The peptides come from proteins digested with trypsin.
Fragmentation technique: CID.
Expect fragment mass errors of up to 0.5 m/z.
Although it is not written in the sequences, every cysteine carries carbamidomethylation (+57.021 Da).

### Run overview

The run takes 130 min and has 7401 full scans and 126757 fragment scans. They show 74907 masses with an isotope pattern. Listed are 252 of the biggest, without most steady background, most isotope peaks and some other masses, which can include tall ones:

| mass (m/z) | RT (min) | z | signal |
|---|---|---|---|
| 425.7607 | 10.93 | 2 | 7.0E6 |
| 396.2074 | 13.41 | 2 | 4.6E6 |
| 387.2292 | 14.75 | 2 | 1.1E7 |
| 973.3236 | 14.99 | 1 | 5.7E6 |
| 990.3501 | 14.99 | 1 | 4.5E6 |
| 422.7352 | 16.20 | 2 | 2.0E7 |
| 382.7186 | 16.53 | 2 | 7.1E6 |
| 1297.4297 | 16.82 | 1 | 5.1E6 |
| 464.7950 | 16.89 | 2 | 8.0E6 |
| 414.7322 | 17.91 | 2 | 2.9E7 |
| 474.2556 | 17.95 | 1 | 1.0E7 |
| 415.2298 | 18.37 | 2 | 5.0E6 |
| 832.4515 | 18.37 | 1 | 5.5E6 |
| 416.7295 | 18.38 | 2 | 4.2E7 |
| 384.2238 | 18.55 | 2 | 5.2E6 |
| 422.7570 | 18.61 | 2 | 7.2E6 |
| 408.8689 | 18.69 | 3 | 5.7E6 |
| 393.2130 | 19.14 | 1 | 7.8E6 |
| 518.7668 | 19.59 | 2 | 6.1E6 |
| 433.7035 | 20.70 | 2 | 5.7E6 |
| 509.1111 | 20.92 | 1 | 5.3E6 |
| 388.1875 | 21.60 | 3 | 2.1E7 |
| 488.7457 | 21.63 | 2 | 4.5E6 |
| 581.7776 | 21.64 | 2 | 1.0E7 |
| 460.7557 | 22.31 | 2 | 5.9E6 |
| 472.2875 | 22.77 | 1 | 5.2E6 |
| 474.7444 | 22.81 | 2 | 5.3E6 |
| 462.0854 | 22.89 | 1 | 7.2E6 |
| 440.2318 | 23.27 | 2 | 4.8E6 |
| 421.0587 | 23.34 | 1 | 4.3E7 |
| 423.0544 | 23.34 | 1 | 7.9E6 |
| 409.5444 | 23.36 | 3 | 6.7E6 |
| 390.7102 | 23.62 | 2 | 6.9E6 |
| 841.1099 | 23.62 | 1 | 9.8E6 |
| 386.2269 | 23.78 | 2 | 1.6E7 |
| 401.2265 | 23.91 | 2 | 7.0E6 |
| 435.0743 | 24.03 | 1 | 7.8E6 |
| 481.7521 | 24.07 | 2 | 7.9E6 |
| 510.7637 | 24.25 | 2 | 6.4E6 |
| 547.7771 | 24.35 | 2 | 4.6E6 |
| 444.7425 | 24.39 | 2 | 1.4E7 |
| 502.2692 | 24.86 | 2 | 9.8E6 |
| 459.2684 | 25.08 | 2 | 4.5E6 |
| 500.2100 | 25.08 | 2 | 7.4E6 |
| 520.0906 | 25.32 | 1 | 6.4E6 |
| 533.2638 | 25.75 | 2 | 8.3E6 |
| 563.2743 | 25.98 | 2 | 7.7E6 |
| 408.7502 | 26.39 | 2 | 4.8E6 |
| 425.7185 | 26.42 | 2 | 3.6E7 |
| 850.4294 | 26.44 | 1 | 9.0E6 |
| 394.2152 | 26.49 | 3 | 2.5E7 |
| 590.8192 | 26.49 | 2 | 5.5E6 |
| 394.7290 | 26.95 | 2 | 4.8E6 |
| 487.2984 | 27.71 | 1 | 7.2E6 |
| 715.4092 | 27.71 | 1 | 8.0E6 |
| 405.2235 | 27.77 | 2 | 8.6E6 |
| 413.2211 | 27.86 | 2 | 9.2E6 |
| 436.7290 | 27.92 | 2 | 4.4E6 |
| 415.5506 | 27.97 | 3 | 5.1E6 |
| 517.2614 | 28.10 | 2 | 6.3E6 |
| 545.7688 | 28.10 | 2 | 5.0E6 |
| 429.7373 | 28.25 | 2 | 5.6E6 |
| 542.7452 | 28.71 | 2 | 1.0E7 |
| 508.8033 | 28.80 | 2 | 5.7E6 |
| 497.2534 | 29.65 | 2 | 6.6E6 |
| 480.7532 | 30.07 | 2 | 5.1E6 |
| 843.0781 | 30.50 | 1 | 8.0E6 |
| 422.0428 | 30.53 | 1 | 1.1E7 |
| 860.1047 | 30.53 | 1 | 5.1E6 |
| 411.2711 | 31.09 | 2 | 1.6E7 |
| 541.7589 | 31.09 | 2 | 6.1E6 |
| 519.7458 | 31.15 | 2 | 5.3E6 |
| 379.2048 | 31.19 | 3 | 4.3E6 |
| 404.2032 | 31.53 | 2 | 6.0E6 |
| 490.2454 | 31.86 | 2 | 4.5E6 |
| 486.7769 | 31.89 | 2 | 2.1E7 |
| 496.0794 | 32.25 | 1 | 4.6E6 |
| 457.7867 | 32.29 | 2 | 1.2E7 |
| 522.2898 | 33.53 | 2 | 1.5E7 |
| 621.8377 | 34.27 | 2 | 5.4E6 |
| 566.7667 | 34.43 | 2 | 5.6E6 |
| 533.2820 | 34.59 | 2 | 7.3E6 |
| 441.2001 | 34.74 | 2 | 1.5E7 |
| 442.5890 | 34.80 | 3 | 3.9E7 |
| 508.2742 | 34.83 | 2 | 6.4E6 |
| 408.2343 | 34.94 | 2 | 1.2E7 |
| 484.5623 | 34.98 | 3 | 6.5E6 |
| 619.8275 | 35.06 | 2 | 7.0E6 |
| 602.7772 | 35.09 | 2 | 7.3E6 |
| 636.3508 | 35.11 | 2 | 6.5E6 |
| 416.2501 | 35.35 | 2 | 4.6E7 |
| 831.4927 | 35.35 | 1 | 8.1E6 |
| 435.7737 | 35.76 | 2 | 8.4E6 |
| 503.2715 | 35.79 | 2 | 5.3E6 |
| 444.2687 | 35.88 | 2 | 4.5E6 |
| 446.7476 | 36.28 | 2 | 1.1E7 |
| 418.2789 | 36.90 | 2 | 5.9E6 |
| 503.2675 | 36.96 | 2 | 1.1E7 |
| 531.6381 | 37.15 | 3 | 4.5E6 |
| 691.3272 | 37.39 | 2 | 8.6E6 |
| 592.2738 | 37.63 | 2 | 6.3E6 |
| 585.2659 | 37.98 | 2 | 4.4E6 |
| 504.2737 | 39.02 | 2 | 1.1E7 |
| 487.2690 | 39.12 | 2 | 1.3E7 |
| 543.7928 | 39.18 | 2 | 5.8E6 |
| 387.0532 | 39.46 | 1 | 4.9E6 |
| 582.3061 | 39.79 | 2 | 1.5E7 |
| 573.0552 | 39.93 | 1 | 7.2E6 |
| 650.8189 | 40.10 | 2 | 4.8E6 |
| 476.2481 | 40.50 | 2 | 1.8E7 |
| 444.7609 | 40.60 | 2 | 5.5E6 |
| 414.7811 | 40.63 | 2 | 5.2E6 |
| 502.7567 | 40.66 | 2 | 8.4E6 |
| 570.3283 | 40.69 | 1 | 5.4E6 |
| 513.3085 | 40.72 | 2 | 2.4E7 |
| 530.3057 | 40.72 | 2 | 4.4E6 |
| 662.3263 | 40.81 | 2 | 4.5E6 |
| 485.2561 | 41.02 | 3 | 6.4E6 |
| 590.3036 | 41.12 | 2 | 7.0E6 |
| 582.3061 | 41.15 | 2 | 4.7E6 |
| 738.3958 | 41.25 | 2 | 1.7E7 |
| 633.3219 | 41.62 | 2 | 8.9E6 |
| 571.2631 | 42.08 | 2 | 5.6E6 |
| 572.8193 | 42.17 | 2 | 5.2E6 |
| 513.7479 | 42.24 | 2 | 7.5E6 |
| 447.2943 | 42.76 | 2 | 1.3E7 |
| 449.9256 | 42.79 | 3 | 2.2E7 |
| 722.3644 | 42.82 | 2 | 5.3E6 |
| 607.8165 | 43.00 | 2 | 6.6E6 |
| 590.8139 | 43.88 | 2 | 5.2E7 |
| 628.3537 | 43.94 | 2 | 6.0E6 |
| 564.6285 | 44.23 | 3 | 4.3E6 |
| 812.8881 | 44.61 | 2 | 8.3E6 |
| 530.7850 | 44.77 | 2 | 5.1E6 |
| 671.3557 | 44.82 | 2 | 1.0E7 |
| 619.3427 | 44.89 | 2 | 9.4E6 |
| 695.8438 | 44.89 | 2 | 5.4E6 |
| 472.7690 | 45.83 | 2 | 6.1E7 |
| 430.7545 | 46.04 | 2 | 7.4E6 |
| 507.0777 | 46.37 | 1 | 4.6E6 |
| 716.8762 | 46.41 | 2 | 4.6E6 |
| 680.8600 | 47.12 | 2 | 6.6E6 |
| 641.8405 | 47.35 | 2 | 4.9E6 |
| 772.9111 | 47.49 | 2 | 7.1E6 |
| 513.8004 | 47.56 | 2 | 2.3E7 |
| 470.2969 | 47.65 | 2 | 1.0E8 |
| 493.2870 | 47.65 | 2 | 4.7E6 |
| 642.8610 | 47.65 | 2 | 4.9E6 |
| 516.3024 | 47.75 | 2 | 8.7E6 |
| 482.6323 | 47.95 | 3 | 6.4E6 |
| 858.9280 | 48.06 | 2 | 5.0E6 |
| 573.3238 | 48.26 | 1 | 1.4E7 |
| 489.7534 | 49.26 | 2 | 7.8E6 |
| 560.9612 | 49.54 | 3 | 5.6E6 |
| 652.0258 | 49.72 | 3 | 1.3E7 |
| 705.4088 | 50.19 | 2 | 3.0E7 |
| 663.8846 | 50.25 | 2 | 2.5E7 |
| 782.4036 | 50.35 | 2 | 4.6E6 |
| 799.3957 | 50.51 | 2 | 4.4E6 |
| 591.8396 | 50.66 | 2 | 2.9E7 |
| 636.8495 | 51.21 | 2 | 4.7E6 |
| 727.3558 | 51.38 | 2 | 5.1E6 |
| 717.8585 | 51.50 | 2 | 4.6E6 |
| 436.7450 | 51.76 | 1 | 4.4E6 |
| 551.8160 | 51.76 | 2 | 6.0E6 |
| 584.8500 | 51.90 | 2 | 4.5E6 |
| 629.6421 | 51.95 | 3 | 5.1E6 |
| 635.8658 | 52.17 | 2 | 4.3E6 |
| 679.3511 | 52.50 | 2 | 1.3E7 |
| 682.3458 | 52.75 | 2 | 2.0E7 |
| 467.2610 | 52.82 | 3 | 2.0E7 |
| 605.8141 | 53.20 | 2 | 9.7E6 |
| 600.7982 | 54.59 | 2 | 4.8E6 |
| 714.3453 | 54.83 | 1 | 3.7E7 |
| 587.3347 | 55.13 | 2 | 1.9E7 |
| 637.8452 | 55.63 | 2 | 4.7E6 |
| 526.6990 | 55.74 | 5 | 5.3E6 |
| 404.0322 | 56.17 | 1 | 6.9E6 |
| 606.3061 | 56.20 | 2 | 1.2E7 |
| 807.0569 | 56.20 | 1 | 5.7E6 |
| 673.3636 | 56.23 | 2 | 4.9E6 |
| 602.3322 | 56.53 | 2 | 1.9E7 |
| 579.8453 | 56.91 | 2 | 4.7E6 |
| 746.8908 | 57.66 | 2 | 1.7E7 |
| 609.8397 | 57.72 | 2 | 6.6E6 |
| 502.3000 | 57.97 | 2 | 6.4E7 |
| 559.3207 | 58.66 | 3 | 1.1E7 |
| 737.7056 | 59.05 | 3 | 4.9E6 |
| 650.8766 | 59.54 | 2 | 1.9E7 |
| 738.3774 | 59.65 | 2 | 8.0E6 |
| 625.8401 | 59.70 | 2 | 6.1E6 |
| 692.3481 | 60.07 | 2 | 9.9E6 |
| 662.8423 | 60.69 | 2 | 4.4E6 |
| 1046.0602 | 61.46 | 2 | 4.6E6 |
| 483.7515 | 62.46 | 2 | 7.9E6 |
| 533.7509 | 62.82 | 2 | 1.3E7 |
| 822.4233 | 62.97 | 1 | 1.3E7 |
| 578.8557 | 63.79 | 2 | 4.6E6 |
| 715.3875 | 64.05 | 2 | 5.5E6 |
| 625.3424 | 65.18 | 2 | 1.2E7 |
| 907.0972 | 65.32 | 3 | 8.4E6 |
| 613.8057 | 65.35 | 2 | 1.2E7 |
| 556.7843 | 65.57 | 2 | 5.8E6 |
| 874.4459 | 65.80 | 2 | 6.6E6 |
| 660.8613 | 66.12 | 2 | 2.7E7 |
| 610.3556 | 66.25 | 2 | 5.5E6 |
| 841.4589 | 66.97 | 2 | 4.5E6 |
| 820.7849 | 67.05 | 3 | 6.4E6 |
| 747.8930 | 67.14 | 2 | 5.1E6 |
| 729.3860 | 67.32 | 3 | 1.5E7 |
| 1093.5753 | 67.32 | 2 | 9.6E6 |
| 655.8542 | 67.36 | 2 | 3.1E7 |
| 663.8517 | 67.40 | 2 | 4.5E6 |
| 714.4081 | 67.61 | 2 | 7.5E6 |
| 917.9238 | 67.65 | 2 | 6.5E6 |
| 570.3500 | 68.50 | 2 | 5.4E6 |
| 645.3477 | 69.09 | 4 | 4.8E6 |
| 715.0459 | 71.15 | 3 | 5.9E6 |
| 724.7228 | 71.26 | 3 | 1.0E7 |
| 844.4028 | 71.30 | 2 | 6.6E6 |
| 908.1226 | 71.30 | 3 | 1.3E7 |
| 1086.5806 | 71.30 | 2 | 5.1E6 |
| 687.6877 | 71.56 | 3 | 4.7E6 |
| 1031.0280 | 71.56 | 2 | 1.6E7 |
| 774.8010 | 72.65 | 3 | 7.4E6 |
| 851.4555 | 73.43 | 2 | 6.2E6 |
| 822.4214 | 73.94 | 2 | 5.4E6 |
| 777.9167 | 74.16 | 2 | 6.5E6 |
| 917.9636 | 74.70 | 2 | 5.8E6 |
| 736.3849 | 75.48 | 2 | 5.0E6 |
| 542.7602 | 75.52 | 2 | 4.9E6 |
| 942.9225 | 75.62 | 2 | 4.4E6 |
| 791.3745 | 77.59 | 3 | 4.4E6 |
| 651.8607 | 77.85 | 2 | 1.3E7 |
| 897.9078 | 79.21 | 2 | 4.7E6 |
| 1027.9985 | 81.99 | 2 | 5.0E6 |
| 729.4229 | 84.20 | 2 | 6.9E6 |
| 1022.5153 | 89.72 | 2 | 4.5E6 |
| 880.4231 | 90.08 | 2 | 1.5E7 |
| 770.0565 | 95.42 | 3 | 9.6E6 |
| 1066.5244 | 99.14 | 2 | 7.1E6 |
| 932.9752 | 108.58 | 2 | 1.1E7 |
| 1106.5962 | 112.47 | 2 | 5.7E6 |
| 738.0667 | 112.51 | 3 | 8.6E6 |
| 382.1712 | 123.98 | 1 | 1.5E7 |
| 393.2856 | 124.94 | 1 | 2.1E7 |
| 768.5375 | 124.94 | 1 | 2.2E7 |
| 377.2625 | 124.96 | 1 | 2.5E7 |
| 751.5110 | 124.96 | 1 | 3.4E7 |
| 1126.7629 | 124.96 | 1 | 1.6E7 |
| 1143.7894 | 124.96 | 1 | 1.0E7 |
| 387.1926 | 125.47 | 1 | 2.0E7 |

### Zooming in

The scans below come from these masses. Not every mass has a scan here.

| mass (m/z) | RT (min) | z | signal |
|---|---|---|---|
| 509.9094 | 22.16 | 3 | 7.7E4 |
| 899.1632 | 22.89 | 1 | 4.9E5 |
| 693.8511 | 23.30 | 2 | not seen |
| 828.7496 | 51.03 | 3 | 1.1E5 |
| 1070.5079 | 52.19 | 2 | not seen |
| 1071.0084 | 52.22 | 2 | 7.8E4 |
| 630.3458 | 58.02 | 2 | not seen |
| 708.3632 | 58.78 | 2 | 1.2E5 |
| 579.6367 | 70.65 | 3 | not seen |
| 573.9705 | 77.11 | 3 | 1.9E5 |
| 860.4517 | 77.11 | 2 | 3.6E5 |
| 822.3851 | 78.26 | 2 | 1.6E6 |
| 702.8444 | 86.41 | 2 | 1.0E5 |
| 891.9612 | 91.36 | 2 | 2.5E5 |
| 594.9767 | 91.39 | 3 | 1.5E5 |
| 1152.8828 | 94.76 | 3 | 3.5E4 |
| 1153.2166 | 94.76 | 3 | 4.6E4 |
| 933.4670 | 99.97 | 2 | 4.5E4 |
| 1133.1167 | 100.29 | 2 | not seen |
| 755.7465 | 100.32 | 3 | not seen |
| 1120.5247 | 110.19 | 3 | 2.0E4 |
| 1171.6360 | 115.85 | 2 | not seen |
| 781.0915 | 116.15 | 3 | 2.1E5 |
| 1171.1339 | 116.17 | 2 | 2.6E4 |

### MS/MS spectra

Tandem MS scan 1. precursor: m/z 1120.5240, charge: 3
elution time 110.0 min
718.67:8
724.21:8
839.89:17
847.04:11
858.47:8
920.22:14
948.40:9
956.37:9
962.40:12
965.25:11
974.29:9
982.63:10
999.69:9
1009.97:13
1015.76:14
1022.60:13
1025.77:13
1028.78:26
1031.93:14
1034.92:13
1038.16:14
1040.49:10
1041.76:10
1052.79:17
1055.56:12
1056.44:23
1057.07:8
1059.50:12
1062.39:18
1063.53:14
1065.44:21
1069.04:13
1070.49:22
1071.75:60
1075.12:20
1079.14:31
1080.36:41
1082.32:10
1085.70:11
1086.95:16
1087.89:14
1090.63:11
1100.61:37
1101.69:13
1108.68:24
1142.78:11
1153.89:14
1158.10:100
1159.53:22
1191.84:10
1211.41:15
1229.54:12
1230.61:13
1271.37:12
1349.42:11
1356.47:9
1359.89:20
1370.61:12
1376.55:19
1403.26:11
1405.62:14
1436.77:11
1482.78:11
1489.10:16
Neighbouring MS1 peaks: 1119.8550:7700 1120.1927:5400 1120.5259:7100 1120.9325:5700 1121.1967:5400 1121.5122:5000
Interpreted peaks: y8 = 948.40 | y11 +APL = 1229.54 | y12 +F = 1376.55 | y19^2 = 1108.68 | b8 = 956.37 | b9 +V = 1055.56 | b19^2 = 1100.61 | b25^2 = 1436.77
Likeliest peptide: WDPPALEFVSEDMVDSYFAPLGEFEPELK isolated at M+2 (confidence 0.70); alternatively anything else (confidence 0.30)

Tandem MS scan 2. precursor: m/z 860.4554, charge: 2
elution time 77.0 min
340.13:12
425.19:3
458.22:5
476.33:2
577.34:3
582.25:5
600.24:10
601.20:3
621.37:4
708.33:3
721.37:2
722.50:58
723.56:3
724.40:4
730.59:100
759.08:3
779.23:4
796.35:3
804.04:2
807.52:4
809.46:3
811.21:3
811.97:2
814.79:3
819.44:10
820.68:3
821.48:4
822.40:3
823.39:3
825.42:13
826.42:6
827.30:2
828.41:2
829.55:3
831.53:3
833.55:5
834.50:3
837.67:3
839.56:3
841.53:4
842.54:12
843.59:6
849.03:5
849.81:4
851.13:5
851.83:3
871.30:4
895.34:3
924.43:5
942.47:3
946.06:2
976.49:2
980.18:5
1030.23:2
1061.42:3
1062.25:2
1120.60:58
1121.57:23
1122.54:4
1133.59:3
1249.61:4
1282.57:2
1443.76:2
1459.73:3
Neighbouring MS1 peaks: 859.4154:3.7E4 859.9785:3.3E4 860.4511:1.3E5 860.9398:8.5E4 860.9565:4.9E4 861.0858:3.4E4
Interpreted peaks: y4 = 476.33 | y5 +T = 577.34 | y6 +F = 724.40 | y7 +T = 825.42 | y8 +V = 924.43 | y10 +PV = 1120.60 | y11 +E = 1249.61 | y13 +PL = 1459.73 | y13^2 = 730.59 | b5 = 600.24 | b7 +PV = 796.35 | b8 +V = 895.34 | y4-H2O = 458.22 | b3-H2O = 340.13 | b5-H2O = 582.25 | b5 isotope = 601.20 | y7 isotope = 826.42 | y10 isotope = 1121.57
Likeliest peptide: EMPLEPVVTFTSLTR (confidence 0.99)

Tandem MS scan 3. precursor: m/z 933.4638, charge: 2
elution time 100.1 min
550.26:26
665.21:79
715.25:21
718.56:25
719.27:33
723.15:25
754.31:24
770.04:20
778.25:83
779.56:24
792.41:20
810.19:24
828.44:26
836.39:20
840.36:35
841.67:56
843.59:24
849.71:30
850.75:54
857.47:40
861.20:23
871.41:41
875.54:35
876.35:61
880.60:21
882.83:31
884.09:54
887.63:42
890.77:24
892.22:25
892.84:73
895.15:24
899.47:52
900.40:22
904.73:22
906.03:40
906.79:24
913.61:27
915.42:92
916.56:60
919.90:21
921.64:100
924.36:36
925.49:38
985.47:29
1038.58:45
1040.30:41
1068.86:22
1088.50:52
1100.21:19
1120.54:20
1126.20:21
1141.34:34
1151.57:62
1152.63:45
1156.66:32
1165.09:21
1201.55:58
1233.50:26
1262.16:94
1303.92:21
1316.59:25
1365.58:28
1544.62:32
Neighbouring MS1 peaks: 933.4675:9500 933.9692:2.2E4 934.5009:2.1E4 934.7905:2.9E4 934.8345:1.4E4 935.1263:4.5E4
Interpreted peaks: y4 = 550.26 | y5 +D = 665.21 | y6 +I = 778.25 | y7 +F = 925.49 | y8 +L = 1038.58 | y9 +L = 1151.57 | y11 +DV = 1365.58 | y14^2 +EGQ = 840.36 | b7 = 715.25 | b8 +L = 828.44 | b10 +LF = 1088.50 | b11 +I = 1201.55 | b12 +D = 1316.59 | b14 +N[Deamidated]I = 1544.62 | b8-H2O = 810.19 | p-H2O^2 = 924.36 | y9 isotope = 1152.63
Likeliest peptide: DAEGQDVLLFIDN[Deamidated]IFR (confidence 0.95)

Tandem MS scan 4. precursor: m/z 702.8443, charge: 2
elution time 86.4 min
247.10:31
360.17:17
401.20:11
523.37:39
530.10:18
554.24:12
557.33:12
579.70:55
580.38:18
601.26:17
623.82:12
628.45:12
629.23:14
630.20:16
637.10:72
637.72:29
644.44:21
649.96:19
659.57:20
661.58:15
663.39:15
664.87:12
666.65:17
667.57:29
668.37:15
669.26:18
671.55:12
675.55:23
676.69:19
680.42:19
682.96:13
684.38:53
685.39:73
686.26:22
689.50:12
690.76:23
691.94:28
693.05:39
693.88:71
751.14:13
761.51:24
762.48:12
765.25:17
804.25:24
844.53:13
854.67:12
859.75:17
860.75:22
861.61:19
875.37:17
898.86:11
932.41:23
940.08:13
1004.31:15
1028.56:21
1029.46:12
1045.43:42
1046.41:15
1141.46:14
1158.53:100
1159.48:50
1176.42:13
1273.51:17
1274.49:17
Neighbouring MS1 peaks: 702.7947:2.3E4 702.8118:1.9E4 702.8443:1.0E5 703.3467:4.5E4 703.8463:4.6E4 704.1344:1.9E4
Interpreted peaks: y2 +DL = 247.10 | y3 +L = 360.17 | y5 +QL = 601.26 | y7 +NC = 875.37 | y8 +E = 1004.31 | b3 +TLW = 401.20 | b4 +E = 530.10 | b6 +NC = 804.25 | b7 +Q = 932.41 | b8 +L = 1045.43 | b9 +L = 1158.53 | b10 +D = 1273.51 | b9-NH3 = 1141.46 | p-H2O^2 = 693.88 | b8 isotope = 1046.41 | b9 isotope = 1159.48 | b10 isotope = 1274.49
Likeliest peptide: TLWENCQLLDL (confidence 0.99)

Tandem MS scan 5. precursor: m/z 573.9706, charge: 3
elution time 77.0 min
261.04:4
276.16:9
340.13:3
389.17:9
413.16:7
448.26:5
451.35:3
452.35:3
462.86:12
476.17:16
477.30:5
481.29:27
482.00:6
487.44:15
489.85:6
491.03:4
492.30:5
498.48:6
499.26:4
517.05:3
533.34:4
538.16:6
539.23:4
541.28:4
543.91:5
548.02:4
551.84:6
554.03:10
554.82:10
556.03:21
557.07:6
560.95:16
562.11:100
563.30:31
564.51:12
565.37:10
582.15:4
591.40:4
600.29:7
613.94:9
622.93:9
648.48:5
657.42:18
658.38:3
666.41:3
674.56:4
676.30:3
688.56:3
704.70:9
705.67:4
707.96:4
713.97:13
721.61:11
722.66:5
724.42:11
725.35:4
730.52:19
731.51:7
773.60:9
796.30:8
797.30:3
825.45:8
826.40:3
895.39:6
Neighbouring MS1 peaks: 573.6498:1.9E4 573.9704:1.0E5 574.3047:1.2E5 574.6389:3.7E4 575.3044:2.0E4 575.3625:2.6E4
Same neutral mass as scan 2, at another charge and at about the same time. The peaks in common include that scan's b5, b8, y4, y6, y7 and y13^2.
Interpreted peaks: y2 +TR = 276.16 | y3 +L = 389.17 | y4 +S = 476.17 | y6 +FT = 724.42 | y7 +T = 825.45 | y7^2 = 413.16 | y8^2 +V = 462.86 | y10^2 +PV = 560.95 | y13^2 +PLE = 730.52 | b2 +EM = 261.04 | b5 +PLE = 600.29 | b8 +PVV = 895.39 | b11^2 +TFT = 622.93 | b14^2 +SLT = 773.60 | y13-H2O^2 = 721.61 | b3-H2O = 340.13 | b11-H2O^2 = 613.94 | b12-H2O^2 = 657.42 | b13-H2O^2 = 713.97 | b7 or y14^2 = 796.30 | y4 isotope = 477.30 | y6 isotope = 725.35 | y7 isotope = 826.40
Likeliest peptide: EMPLEPVVTFTSLTR (confidence 0.99)

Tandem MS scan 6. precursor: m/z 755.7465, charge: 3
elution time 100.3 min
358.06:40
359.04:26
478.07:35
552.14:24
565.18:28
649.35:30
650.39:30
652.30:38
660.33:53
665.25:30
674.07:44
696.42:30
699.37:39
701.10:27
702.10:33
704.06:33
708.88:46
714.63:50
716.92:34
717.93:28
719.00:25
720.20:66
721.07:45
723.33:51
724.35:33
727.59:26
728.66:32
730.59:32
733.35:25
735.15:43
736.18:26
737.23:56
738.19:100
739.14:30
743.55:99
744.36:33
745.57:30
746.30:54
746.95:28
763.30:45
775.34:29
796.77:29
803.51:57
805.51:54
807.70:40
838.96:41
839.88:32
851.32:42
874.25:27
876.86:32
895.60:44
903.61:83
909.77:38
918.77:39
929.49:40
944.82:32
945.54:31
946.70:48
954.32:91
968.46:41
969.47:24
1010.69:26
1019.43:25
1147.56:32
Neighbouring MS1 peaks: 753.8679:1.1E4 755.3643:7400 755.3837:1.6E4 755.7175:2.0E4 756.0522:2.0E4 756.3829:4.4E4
Interpreted peaks: y7 = 805.51 | y8 +Y = 968.46 | y14^2 = 775.34 | y15^2 +G = 803.51 | y16^2 +A = 838.96 | y17^2 +L = 895.60 | y18^2 +V = 945.54 | b6 = 660.33 | b13^2 = 649.35 | y8 isotope = 969.47
Likeliest peptide: NFDVLAGPLVSLAYPLYASVR (confidence 0.90)

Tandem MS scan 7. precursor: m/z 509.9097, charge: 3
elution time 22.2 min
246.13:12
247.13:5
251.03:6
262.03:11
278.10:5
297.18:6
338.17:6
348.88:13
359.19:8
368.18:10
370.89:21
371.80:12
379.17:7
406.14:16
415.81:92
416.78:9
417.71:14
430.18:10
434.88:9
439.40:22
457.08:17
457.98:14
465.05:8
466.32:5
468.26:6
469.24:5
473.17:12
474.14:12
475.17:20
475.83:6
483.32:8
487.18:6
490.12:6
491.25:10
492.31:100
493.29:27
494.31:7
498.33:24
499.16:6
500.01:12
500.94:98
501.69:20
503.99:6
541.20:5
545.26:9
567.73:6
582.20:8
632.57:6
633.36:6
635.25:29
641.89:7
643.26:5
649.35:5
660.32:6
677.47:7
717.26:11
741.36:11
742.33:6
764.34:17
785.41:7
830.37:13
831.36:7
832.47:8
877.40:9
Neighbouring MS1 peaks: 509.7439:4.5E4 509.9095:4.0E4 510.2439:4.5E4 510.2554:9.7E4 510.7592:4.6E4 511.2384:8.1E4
Interpreted peaks: y2 +AR = 246.13 | y4 +AL = 430.18 | y5 +D = 545.26 | y6 +D = 660.32 | y7 +G = 717.26 | y8 +D = 832.47 | y9^2 +N = 474.14 | y14^3 = 491.25 | b6 = 582.20 | b7^2 +N = 348.88 | b8^2 +D = 406.14 | b9^2 +G = 434.88 | b10^2 +D = 492.31 | b13^2 +DAL = 641.89 | b14^2 +A = 677.47 | y6-NH3 = 643.26 | b10-H2O^2 or a5 = 483.32
Likeliest peptide: GRPEAANDGDDALAR (confidence 0.99)

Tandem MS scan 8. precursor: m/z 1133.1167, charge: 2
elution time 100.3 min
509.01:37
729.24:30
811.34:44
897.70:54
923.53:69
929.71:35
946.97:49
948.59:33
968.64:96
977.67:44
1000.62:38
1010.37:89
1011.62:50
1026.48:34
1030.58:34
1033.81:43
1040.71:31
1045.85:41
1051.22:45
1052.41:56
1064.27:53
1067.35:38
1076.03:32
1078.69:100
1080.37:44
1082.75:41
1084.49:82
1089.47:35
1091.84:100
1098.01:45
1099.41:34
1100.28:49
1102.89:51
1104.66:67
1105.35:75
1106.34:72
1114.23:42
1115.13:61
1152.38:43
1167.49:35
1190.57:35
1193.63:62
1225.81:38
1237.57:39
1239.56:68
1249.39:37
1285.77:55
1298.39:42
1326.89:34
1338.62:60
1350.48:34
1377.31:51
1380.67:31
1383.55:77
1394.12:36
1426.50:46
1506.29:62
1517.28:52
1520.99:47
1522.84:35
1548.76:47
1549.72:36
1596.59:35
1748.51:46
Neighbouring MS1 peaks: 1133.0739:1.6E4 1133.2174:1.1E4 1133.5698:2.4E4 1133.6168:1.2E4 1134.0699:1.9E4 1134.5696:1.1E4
Interpreted peaks: y8 = 968.64 | y10 +LA = 1152.38 | y11 +S = 1239.56 | y12 +V = 1338.62 | y14 +PL = 1548.76 | y20^2 = 1076.03 | b10 = 1026.48 | y14 isotope = 1549.72
Likeliest peptide: NFDVLAGPLVSLAYPLYASVR (confidence 0.90)

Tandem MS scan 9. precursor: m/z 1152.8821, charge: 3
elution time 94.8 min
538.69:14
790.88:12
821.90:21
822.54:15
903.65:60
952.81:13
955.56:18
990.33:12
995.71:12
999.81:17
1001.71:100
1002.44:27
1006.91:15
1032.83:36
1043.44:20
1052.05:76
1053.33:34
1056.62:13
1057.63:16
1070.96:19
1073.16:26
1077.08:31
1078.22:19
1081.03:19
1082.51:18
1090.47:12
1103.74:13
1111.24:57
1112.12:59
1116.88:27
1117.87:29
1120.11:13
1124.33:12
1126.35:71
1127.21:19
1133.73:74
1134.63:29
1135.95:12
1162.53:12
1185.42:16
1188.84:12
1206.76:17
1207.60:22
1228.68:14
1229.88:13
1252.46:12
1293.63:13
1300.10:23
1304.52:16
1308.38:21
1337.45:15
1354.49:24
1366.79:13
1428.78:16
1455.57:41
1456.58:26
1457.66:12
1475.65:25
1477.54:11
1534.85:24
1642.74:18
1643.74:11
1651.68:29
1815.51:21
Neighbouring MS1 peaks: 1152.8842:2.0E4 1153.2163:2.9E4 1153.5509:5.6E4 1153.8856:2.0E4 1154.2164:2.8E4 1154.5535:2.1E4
Interpreted peaks: y9 = 955.56 | y10 +T = 1056.62 | y15 = 1642.74 | y15^2 = 821.90 | y16^2 +Y = 903.65 | y17^2 +V = 952.81 | y18^2 +P = 1001.71 | y19^2 +T = 1052.05 | y20^2 +Y = 1133.73 | y21^2 +F = 1207.60 | b11 = 1354.49 | b12 +T = 1455.57 | b14 +PV = 1651.68 | b17^2 +YPT = 1006.91 | b25^2 = 1428.78 | b26^2 +P = 1477.54 | b11-NH3 = 1337.45 | y22^2 or b22^2 = 1300.10 | b12 isotope = 1456.58 | y15 isotope = 1643.74
Likeliest peptide: TTNPEEADWFYTPVYPTCDLTPSGLPLPFK (confidence 0.90)

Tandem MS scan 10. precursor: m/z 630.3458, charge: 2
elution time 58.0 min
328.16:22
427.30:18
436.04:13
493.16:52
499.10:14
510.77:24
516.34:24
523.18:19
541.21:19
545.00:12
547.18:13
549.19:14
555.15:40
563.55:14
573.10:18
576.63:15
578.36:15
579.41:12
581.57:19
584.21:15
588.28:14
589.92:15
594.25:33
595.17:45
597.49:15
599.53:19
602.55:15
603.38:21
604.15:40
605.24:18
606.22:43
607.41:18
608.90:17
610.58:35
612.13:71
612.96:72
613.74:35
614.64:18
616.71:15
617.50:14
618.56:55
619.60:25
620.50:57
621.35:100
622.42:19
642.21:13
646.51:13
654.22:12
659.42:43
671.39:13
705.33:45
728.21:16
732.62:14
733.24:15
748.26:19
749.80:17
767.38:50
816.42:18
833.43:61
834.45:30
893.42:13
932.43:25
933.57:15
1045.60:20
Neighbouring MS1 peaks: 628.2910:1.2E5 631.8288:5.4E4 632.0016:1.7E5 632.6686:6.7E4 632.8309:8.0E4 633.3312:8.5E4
Interpreted peaks: y4 = 436.04 | y5 +G = 493.16 | y6 +L = 606.22 | y7 +V = 705.33 | y8 +Q = 833.43 | y9 +V = 932.43 | y10 +L = 1045.60 | b3 +VDL = 328.16 | b4 +V = 427.30 | b5 +Q = 555.15 | b7 +VL = 767.38 | y6-H2O = 588.28 | b9-H2O = 893.42 | p-H2O^2 = 621.35 | y6 isotope = 607.41 | y8 isotope = 834.45 | y9 isotope = 933.57
Likeliest peptide: VDLVQVLGSDSK (confidence 0.99)

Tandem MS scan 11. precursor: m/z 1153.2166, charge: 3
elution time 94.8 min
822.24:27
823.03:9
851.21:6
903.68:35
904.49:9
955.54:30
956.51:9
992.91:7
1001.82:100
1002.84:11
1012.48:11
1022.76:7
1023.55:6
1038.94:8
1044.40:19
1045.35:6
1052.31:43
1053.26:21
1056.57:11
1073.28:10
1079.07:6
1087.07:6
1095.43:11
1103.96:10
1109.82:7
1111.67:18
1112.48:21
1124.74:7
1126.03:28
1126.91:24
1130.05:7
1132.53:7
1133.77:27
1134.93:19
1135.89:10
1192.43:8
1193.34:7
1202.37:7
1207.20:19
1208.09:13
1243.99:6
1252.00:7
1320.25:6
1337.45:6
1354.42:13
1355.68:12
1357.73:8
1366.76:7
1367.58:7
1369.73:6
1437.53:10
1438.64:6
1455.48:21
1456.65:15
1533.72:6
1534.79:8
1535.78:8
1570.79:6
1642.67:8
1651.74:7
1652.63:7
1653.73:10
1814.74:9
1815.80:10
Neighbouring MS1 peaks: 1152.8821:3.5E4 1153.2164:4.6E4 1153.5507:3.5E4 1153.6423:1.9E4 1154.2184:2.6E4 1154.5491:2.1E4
Interpreted peaks: y9 = 955.54 | y10 +T = 1056.57 | y15^2 = 822.24 | y16^2 +Y = 903.68 | y18^2 +PV = 1001.82 | y19^2 +T = 1052.31 | y20^2 +Y = 1133.77 | y21^2 +F = 1207.20 | y23^2 +DW = 1357.73 | y27^2 = 1570.79 | b9 = 1044.40 | b11 +FY = 1354.42 | b12 +T = 1455.48 | b14 +PV = 1651.74 | b15 +Y = 1814.74 | b18^2 +PTC = 1087.07 | b27^2 = 1533.72 | y20-H2O^2 = 1124.74 | b11-NH3 = 1337.45 | b12-H2O = 1437.53 | b9 isotope = 1045.35 | b12 isotope = 1456.65 | b14 isotope = 1652.63 | b15 isotope = 1815.80
Likeliest peptide: TTNPEEADWFYTPVYPTCDLTPSGLPLPFK isolated at M+1 (confidence 0.90)

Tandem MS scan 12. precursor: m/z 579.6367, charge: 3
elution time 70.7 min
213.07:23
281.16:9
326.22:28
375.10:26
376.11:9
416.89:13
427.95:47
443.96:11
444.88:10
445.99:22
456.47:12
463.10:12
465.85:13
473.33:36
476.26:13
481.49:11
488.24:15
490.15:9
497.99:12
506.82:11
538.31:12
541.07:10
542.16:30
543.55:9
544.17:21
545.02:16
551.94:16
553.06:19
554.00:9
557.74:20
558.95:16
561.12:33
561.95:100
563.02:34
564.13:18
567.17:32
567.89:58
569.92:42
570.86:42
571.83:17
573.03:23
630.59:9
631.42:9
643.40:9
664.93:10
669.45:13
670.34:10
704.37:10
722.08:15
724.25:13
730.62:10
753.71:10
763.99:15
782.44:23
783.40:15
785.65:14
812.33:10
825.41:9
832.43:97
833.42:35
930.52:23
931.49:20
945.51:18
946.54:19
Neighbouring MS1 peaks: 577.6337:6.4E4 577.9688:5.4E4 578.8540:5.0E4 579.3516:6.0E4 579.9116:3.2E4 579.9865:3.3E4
Interpreted peaks: y4 = 476.26 | y6 +FT = 724.25 | y7 +T = 825.41 | y8^2 +V = 463.10 | y10^2 +PV = 561.12 | y13^2 +PLE = 730.62 | b7 = 812.33 | b8^2 +V = 456.47 | b9^2 +T = 506.82
Likeliest peptide: EM[Oxidation]PLEPVVTFTSLTR isolated at M+1 (confidence 0.45); alternatively anything else (confidence 0.55)

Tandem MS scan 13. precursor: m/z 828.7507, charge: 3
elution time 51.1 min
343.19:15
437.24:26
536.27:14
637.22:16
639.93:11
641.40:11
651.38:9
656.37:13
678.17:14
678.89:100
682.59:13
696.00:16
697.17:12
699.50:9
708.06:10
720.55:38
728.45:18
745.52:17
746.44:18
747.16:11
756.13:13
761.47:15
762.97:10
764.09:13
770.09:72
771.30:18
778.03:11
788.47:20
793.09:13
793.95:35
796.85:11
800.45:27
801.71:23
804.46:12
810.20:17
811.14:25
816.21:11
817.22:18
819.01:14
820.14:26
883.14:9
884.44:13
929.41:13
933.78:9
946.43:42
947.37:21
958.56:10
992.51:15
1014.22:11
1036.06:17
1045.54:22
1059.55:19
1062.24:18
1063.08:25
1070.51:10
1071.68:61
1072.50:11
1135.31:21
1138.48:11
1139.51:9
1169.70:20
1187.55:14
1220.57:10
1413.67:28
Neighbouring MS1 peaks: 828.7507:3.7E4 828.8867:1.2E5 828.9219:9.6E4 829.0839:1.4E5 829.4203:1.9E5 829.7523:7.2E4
Interpreted peaks: y3 +PVK = 343.19 | y9 = 946.43 | y10 +V = 1045.54 | y12^2 +QQ = 651.38 | y13^2 +L = 708.06 | y20^2 = 1135.31 | b9 = 1070.51 | b11^2 +LQ = 656.37 | b12^2 +Q = 720.55 | b13^2 +V = 770.09 | b15^2 +ND = 884.44 | b17^2 +SE = 992.51 | b18^2 +S = 1036.06 | b19^2 +A = 1071.68 | b21^2 +PV = 1169.70 | y9-NH3 = 929.41 | y21-H2O^3 = 793.95 | y9 isotope = 947.37
Likeliest peptide: SQFILNHTELQQVNDSESAPVK (confidence 0.99)

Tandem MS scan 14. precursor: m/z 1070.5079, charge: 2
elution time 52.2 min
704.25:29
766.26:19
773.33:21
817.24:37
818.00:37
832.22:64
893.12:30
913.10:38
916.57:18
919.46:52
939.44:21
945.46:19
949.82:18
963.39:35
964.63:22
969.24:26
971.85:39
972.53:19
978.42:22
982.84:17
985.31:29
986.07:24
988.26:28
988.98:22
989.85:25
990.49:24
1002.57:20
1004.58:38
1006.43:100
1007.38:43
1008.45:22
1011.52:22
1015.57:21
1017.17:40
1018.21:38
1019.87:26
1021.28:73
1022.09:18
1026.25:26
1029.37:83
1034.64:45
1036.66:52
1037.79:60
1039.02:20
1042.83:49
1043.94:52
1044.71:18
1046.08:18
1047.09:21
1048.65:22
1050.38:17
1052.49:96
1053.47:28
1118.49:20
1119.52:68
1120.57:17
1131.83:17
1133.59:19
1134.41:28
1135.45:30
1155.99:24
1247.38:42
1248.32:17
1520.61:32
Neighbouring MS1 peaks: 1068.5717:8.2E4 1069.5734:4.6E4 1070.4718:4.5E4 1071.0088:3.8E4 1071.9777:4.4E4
Interpreted peaks: y6 = 704.25 | y7 +Q = 832.22 | y8 +S = 919.46 | y9 +S = 1006.43 | y10 +L = 1119.52 | y13 +CQL = 1520.61 | y15^2 +TY = 893.12 | b9 = 1021.28 | b10 +L = 1134.41 | y9 isotope = 1007.38 | b9 isotope = 1022.09 | y10 isotope = 1120.57
Likeliest peptide: AVANTYCQLLSSQSDNNVR (confidence 0.99)

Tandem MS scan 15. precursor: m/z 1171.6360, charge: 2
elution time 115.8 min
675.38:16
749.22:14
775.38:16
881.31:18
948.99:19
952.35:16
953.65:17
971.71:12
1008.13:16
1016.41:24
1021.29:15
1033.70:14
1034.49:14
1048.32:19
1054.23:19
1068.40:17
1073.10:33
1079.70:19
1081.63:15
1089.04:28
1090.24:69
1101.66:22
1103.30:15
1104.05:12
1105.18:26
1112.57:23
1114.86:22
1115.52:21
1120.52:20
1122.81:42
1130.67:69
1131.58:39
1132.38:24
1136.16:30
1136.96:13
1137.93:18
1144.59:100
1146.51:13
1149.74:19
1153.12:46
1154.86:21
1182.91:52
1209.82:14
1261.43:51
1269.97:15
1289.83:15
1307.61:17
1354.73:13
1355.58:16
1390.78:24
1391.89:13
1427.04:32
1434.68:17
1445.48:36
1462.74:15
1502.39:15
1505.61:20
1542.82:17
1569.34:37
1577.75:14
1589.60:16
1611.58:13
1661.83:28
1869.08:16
Interpreted peaks: y6 = 675.38 | y9 +LEV = 1016.41 | y10 +V = 1115.52 | y13 +SST = 1390.78 | y16 +SLA = 1661.83 | b14-H2O = 1307.61 | y13 isotope = 1391.89
Likeliest peptide: DALAPLVSLASSTVLEVAEQATR isolated at M+1 (confidence 0.50); alternatively anything else (confidence 0.50)

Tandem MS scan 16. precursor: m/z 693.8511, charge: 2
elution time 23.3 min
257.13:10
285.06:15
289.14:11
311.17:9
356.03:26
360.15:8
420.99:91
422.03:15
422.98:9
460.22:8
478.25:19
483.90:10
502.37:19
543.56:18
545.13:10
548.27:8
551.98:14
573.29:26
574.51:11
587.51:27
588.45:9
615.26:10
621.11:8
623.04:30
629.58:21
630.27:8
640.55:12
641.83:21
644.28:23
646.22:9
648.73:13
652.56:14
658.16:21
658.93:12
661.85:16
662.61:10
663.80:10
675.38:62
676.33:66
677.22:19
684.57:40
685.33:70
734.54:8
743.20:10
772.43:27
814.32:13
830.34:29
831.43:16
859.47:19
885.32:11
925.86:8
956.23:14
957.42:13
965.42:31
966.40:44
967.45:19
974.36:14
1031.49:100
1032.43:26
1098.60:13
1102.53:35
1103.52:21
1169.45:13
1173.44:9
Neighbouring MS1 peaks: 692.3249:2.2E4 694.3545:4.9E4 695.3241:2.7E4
Interpreted peaks: y3 +AAK = 289.14 | y4 +A = 360.15 | y6 +AA = 502.37 | y7 +A = 573.29 | y8 +A = 644.28 | y9 +Q = 772.43 | y10 +S = 859.47 | y11 +D = 974.36 | y12 +G = 1031.49 | y13 +A = 1102.53 | y13^2 = 551.98 | y14 +A = 1173.44 | y14^2 = 587.51 | y15^2 +A = 623.04 | b4 = 285.06 | b5 +A = 356.03 | b8 +GDS = 615.26 | b10 +QA = 814.32 | b11 +A = 885.32 | b14 +AAA = 1098.60 | b15 +A = 1169.45 | a4 = 257.13 | p-H2O^2 = 684.57 | y12 isotope = 1032.43 | y13 isotope = 1103.52
Likeliest peptide: AAAAAGDSQAAAAAAAK (confidence 0.99)

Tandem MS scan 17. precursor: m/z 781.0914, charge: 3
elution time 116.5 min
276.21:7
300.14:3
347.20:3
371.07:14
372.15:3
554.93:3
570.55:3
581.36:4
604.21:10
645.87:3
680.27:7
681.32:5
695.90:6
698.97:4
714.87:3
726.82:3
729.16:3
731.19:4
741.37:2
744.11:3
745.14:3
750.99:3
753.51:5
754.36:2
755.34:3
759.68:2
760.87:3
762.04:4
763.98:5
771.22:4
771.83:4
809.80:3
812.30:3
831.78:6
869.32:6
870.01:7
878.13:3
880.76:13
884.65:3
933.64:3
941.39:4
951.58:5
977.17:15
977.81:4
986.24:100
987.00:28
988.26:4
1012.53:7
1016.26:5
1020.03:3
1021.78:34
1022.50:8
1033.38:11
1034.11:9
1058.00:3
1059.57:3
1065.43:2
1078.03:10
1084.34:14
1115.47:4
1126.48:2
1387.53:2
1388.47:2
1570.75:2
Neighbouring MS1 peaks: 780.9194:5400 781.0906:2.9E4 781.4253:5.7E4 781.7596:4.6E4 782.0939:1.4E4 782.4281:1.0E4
Interpreted peaks: y2 +TR = 276.21 | y3 +A = 347.20 | y5 +EQ = 604.21 | y10 = 1115.47 | y13^2 +SST = 695.90 | y14^2 +A = 731.19 | y17^2 +VSL = 880.76 | y19^2 +PL = 986.24 | y20^2 +A = 1021.78 | y21^2 +L = 1078.03 | b3 +DAL = 300.14 | b4 +A = 371.07 | b6 +PL = 581.36 | b7 +V = 680.27 | b10 +SLA = 951.58 | b21^2 = 1033.38 | b22^2 +T = 1084.34 | y19-H2O^2 = 977.17 | b4 isotope = 372.15
Likeliest peptide: DALAPLVSLASSTVLEVAEQATR (confidence 0.99)

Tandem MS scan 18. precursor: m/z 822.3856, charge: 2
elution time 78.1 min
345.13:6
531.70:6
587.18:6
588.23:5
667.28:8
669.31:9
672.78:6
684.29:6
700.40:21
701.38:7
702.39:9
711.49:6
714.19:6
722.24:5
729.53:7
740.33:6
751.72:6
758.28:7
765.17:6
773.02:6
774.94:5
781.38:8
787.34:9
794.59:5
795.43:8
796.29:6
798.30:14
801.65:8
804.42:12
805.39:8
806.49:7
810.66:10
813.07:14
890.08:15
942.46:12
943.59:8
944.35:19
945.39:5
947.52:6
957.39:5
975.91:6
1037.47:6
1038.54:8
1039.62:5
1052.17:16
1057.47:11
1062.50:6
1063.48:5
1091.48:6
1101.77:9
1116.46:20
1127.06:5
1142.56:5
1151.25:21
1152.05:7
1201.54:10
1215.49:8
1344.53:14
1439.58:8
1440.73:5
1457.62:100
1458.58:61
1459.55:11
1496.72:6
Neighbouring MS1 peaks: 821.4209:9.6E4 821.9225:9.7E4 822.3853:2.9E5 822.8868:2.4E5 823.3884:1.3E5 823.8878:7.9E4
Interpreted peaks: y7 = 714.19 | y9 +DD = 944.35 | y10 +I = 1057.47 | b5 = 587.18 | b6 +I = 700.40 | b10 = 1116.46 | b11 +V = 1215.49 | b12 +E = 1344.53 | b13 +I = 1457.62 | b7-NH3 = 798.30 | b13-H2O = 1439.58 | a7 = 787.34 | b6 isotope = 701.38 | y9 isotope = 945.39 | b13 isotope = 1458.58
Likeliest peptide: DLQTEIDDGEVEIPA (confidence 0.99)

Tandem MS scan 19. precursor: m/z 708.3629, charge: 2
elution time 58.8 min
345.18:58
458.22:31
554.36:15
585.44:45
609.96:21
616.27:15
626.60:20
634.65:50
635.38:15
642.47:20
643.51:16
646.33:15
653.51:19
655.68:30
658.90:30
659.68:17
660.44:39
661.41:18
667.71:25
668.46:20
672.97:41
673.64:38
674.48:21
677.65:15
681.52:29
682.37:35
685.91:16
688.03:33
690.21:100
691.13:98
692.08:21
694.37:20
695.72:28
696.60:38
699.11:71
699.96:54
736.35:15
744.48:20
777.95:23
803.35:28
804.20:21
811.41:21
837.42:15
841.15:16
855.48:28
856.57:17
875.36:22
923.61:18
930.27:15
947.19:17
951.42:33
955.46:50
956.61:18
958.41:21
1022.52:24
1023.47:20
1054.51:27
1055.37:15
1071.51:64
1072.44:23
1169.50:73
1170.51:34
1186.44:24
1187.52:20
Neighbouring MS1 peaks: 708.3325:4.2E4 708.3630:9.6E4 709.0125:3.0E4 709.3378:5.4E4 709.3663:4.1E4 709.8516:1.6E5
Interpreted peaks: y3 +PTK = 345.18 | y4 +L = 458.22 | y7 +DTY = 837.42 | y8 +N = 951.42 | y9 +A = 1022.52 | y10 +F = 1169.50 | y10^2 = 585.44 | y11^2 +F = 658.90 | b6 = 694.37 | b8 +TY = 958.41 | b9 +L = 1071.51 | b9-NH3 = 1054.51 | p-H2O^2 = 699.11 | b9-NH3 isotope = 1055.37 | b9 isotope = 1072.44 | y10 isotope = 1170.51
Likeliest peptide: VFFANDTYLPTK (confidence 0.99)

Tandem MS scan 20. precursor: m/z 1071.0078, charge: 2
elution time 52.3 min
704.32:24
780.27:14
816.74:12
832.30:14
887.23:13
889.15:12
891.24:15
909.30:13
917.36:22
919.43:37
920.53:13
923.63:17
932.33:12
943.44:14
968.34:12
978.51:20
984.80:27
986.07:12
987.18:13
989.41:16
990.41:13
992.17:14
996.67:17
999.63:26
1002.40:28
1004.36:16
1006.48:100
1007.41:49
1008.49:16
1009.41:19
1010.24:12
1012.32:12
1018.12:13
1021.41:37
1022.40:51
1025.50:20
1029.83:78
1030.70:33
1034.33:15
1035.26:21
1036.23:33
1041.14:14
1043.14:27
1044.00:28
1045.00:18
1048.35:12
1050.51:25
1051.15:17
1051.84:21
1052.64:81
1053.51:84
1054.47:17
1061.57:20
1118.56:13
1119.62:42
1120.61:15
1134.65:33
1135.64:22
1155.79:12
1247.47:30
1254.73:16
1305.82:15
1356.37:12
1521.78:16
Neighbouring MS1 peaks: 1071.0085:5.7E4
Interpreted peaks: y6 = 704.32 | y7 +Q = 832.30 | y8 +S = 919.43 | y9 +S = 1006.48 | y10 +L = 1119.62 | b7 = 780.27 | b9 +QL = 1021.41 | b10 +L = 1134.65 | y9-NH3 = 989.41 | p-H2O^2 = 1061.57 | y8 isotope = 920.53 | y9-NH3 isotope = 990.41 | y9 isotope = 1007.41 | y10 isotope = 1120.61 | b10 isotope = 1135.64
Likeliest peptide: AVANTYCQLLSSQSDNNVR isolated at M+1 (confidence 0.65); alternatively AVANTYCQ[Deamidated]LLSSQSDNNVR (confidence 0.20); alternatively anything else (confidence 0.15)
Deamidation and a 13C precursor both add about 1 Da.

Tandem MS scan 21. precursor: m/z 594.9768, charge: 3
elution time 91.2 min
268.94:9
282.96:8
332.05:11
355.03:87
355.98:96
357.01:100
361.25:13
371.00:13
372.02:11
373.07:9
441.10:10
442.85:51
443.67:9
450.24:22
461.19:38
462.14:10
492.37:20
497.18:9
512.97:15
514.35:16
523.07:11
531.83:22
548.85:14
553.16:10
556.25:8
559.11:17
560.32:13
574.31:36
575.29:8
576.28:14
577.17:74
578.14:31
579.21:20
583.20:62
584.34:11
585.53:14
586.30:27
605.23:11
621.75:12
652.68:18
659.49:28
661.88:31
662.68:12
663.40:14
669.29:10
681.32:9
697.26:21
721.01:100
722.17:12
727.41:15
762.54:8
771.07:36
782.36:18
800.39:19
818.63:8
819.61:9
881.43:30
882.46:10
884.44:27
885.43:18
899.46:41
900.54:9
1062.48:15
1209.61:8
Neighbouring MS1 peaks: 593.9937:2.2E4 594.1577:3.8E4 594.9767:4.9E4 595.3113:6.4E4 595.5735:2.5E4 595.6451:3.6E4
Interpreted peaks: y3 +QGK = 332.05 | y4 +E = 461.19 | y5 +I = 574.31 | y6^2 +F = 361.25 | y7 +Y = 884.44 | y7^2 = 442.85 | y8^2 +V = 492.37 | y9^2 +L = 548.85 | y12^2 +EDL = 727.41 | y13^2 +S = 771.07 | b7 = 800.39 | b8 +V = 899.46 | b8^2 = 450.24 | b9 +Y = 1062.48 | b9^2 = 531.83 | b11^2 +FI = 661.88 | y14-H2O^2 = 818.63 | b6-H2O = 669.29 | b7-H2O = 782.36 | b8-H2O = 881.43 | b5-H2O or y5-H2O = 556.25 | b10^2 or y10^2 = 605.23 | b10 or y10 = 1209.61 | y4 isotope = 462.14 | y5 isotope = 575.29 | b8-H2O isotope = 882.46 | y7 isotope = 885.43 | b8 isotope = 900.54
Likeliest peptide: ELSEDLLVYFIEQGK (confidence 0.99)

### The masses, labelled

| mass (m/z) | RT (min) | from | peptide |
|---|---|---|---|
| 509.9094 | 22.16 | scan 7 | GRPEAANDGDDALAR |
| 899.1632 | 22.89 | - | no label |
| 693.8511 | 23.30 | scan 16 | AAAAAGDSQAAAAAAAK |
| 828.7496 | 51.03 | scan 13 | SQFILNHTELQQVNDSESAPVK |
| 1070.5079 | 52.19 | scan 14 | AVANTYCQLLSSQSDNNVR |
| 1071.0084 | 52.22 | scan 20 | AVANTYCQLLSSQSDNNVR isolated at M+1 (uncertain) |
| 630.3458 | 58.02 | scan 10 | VDLVQVLGSDSK |
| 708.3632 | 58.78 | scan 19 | VFFANDTYLPTK |
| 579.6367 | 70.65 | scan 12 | EM[Oxidation]PLEPVVTFTSLTR isolated at M+1 (only a guess) |
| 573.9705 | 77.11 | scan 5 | EMPLEPVVTFTSLTR |
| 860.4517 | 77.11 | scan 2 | EMPLEPVVTFTSLTR |
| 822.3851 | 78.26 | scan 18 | DLQTEIDDGEVEIPA |
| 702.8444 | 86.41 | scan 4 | TLWENCQLLDL |
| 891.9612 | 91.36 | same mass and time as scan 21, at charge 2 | ELSEDLLVYFIEQGK |
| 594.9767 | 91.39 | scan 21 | ELSEDLLVYFIEQGK |
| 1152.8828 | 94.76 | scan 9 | TTNPEEADWFYTPVYPTCDLTPSGLPLPFK |
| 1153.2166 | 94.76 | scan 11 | TTNPEEADWFYTPVYPTCDLTPSGLPLPFK isolated at M+1 |
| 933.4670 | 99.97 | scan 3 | DAEGQDVLLFIDN[Deamidated]IFR |
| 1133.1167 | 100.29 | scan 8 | NFDVLAGPLVSLAYPLYASVR |
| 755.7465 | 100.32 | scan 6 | NFDVLAGPLVSLAYPLYASVR |
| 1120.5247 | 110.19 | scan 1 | WDPPALEFVSEDMVDSYFAPLGEFEPELK isolated at M+2 (uncertain) |
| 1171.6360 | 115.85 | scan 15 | DALAPLVSLASSTVLEVAEQATR isolated at M+1 (only a guess) |
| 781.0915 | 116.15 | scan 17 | DALAPLVSLASSTVLEVAEQATR |
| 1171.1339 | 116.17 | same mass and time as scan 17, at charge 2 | DALAPLVSLASSTVLEVAEQATR |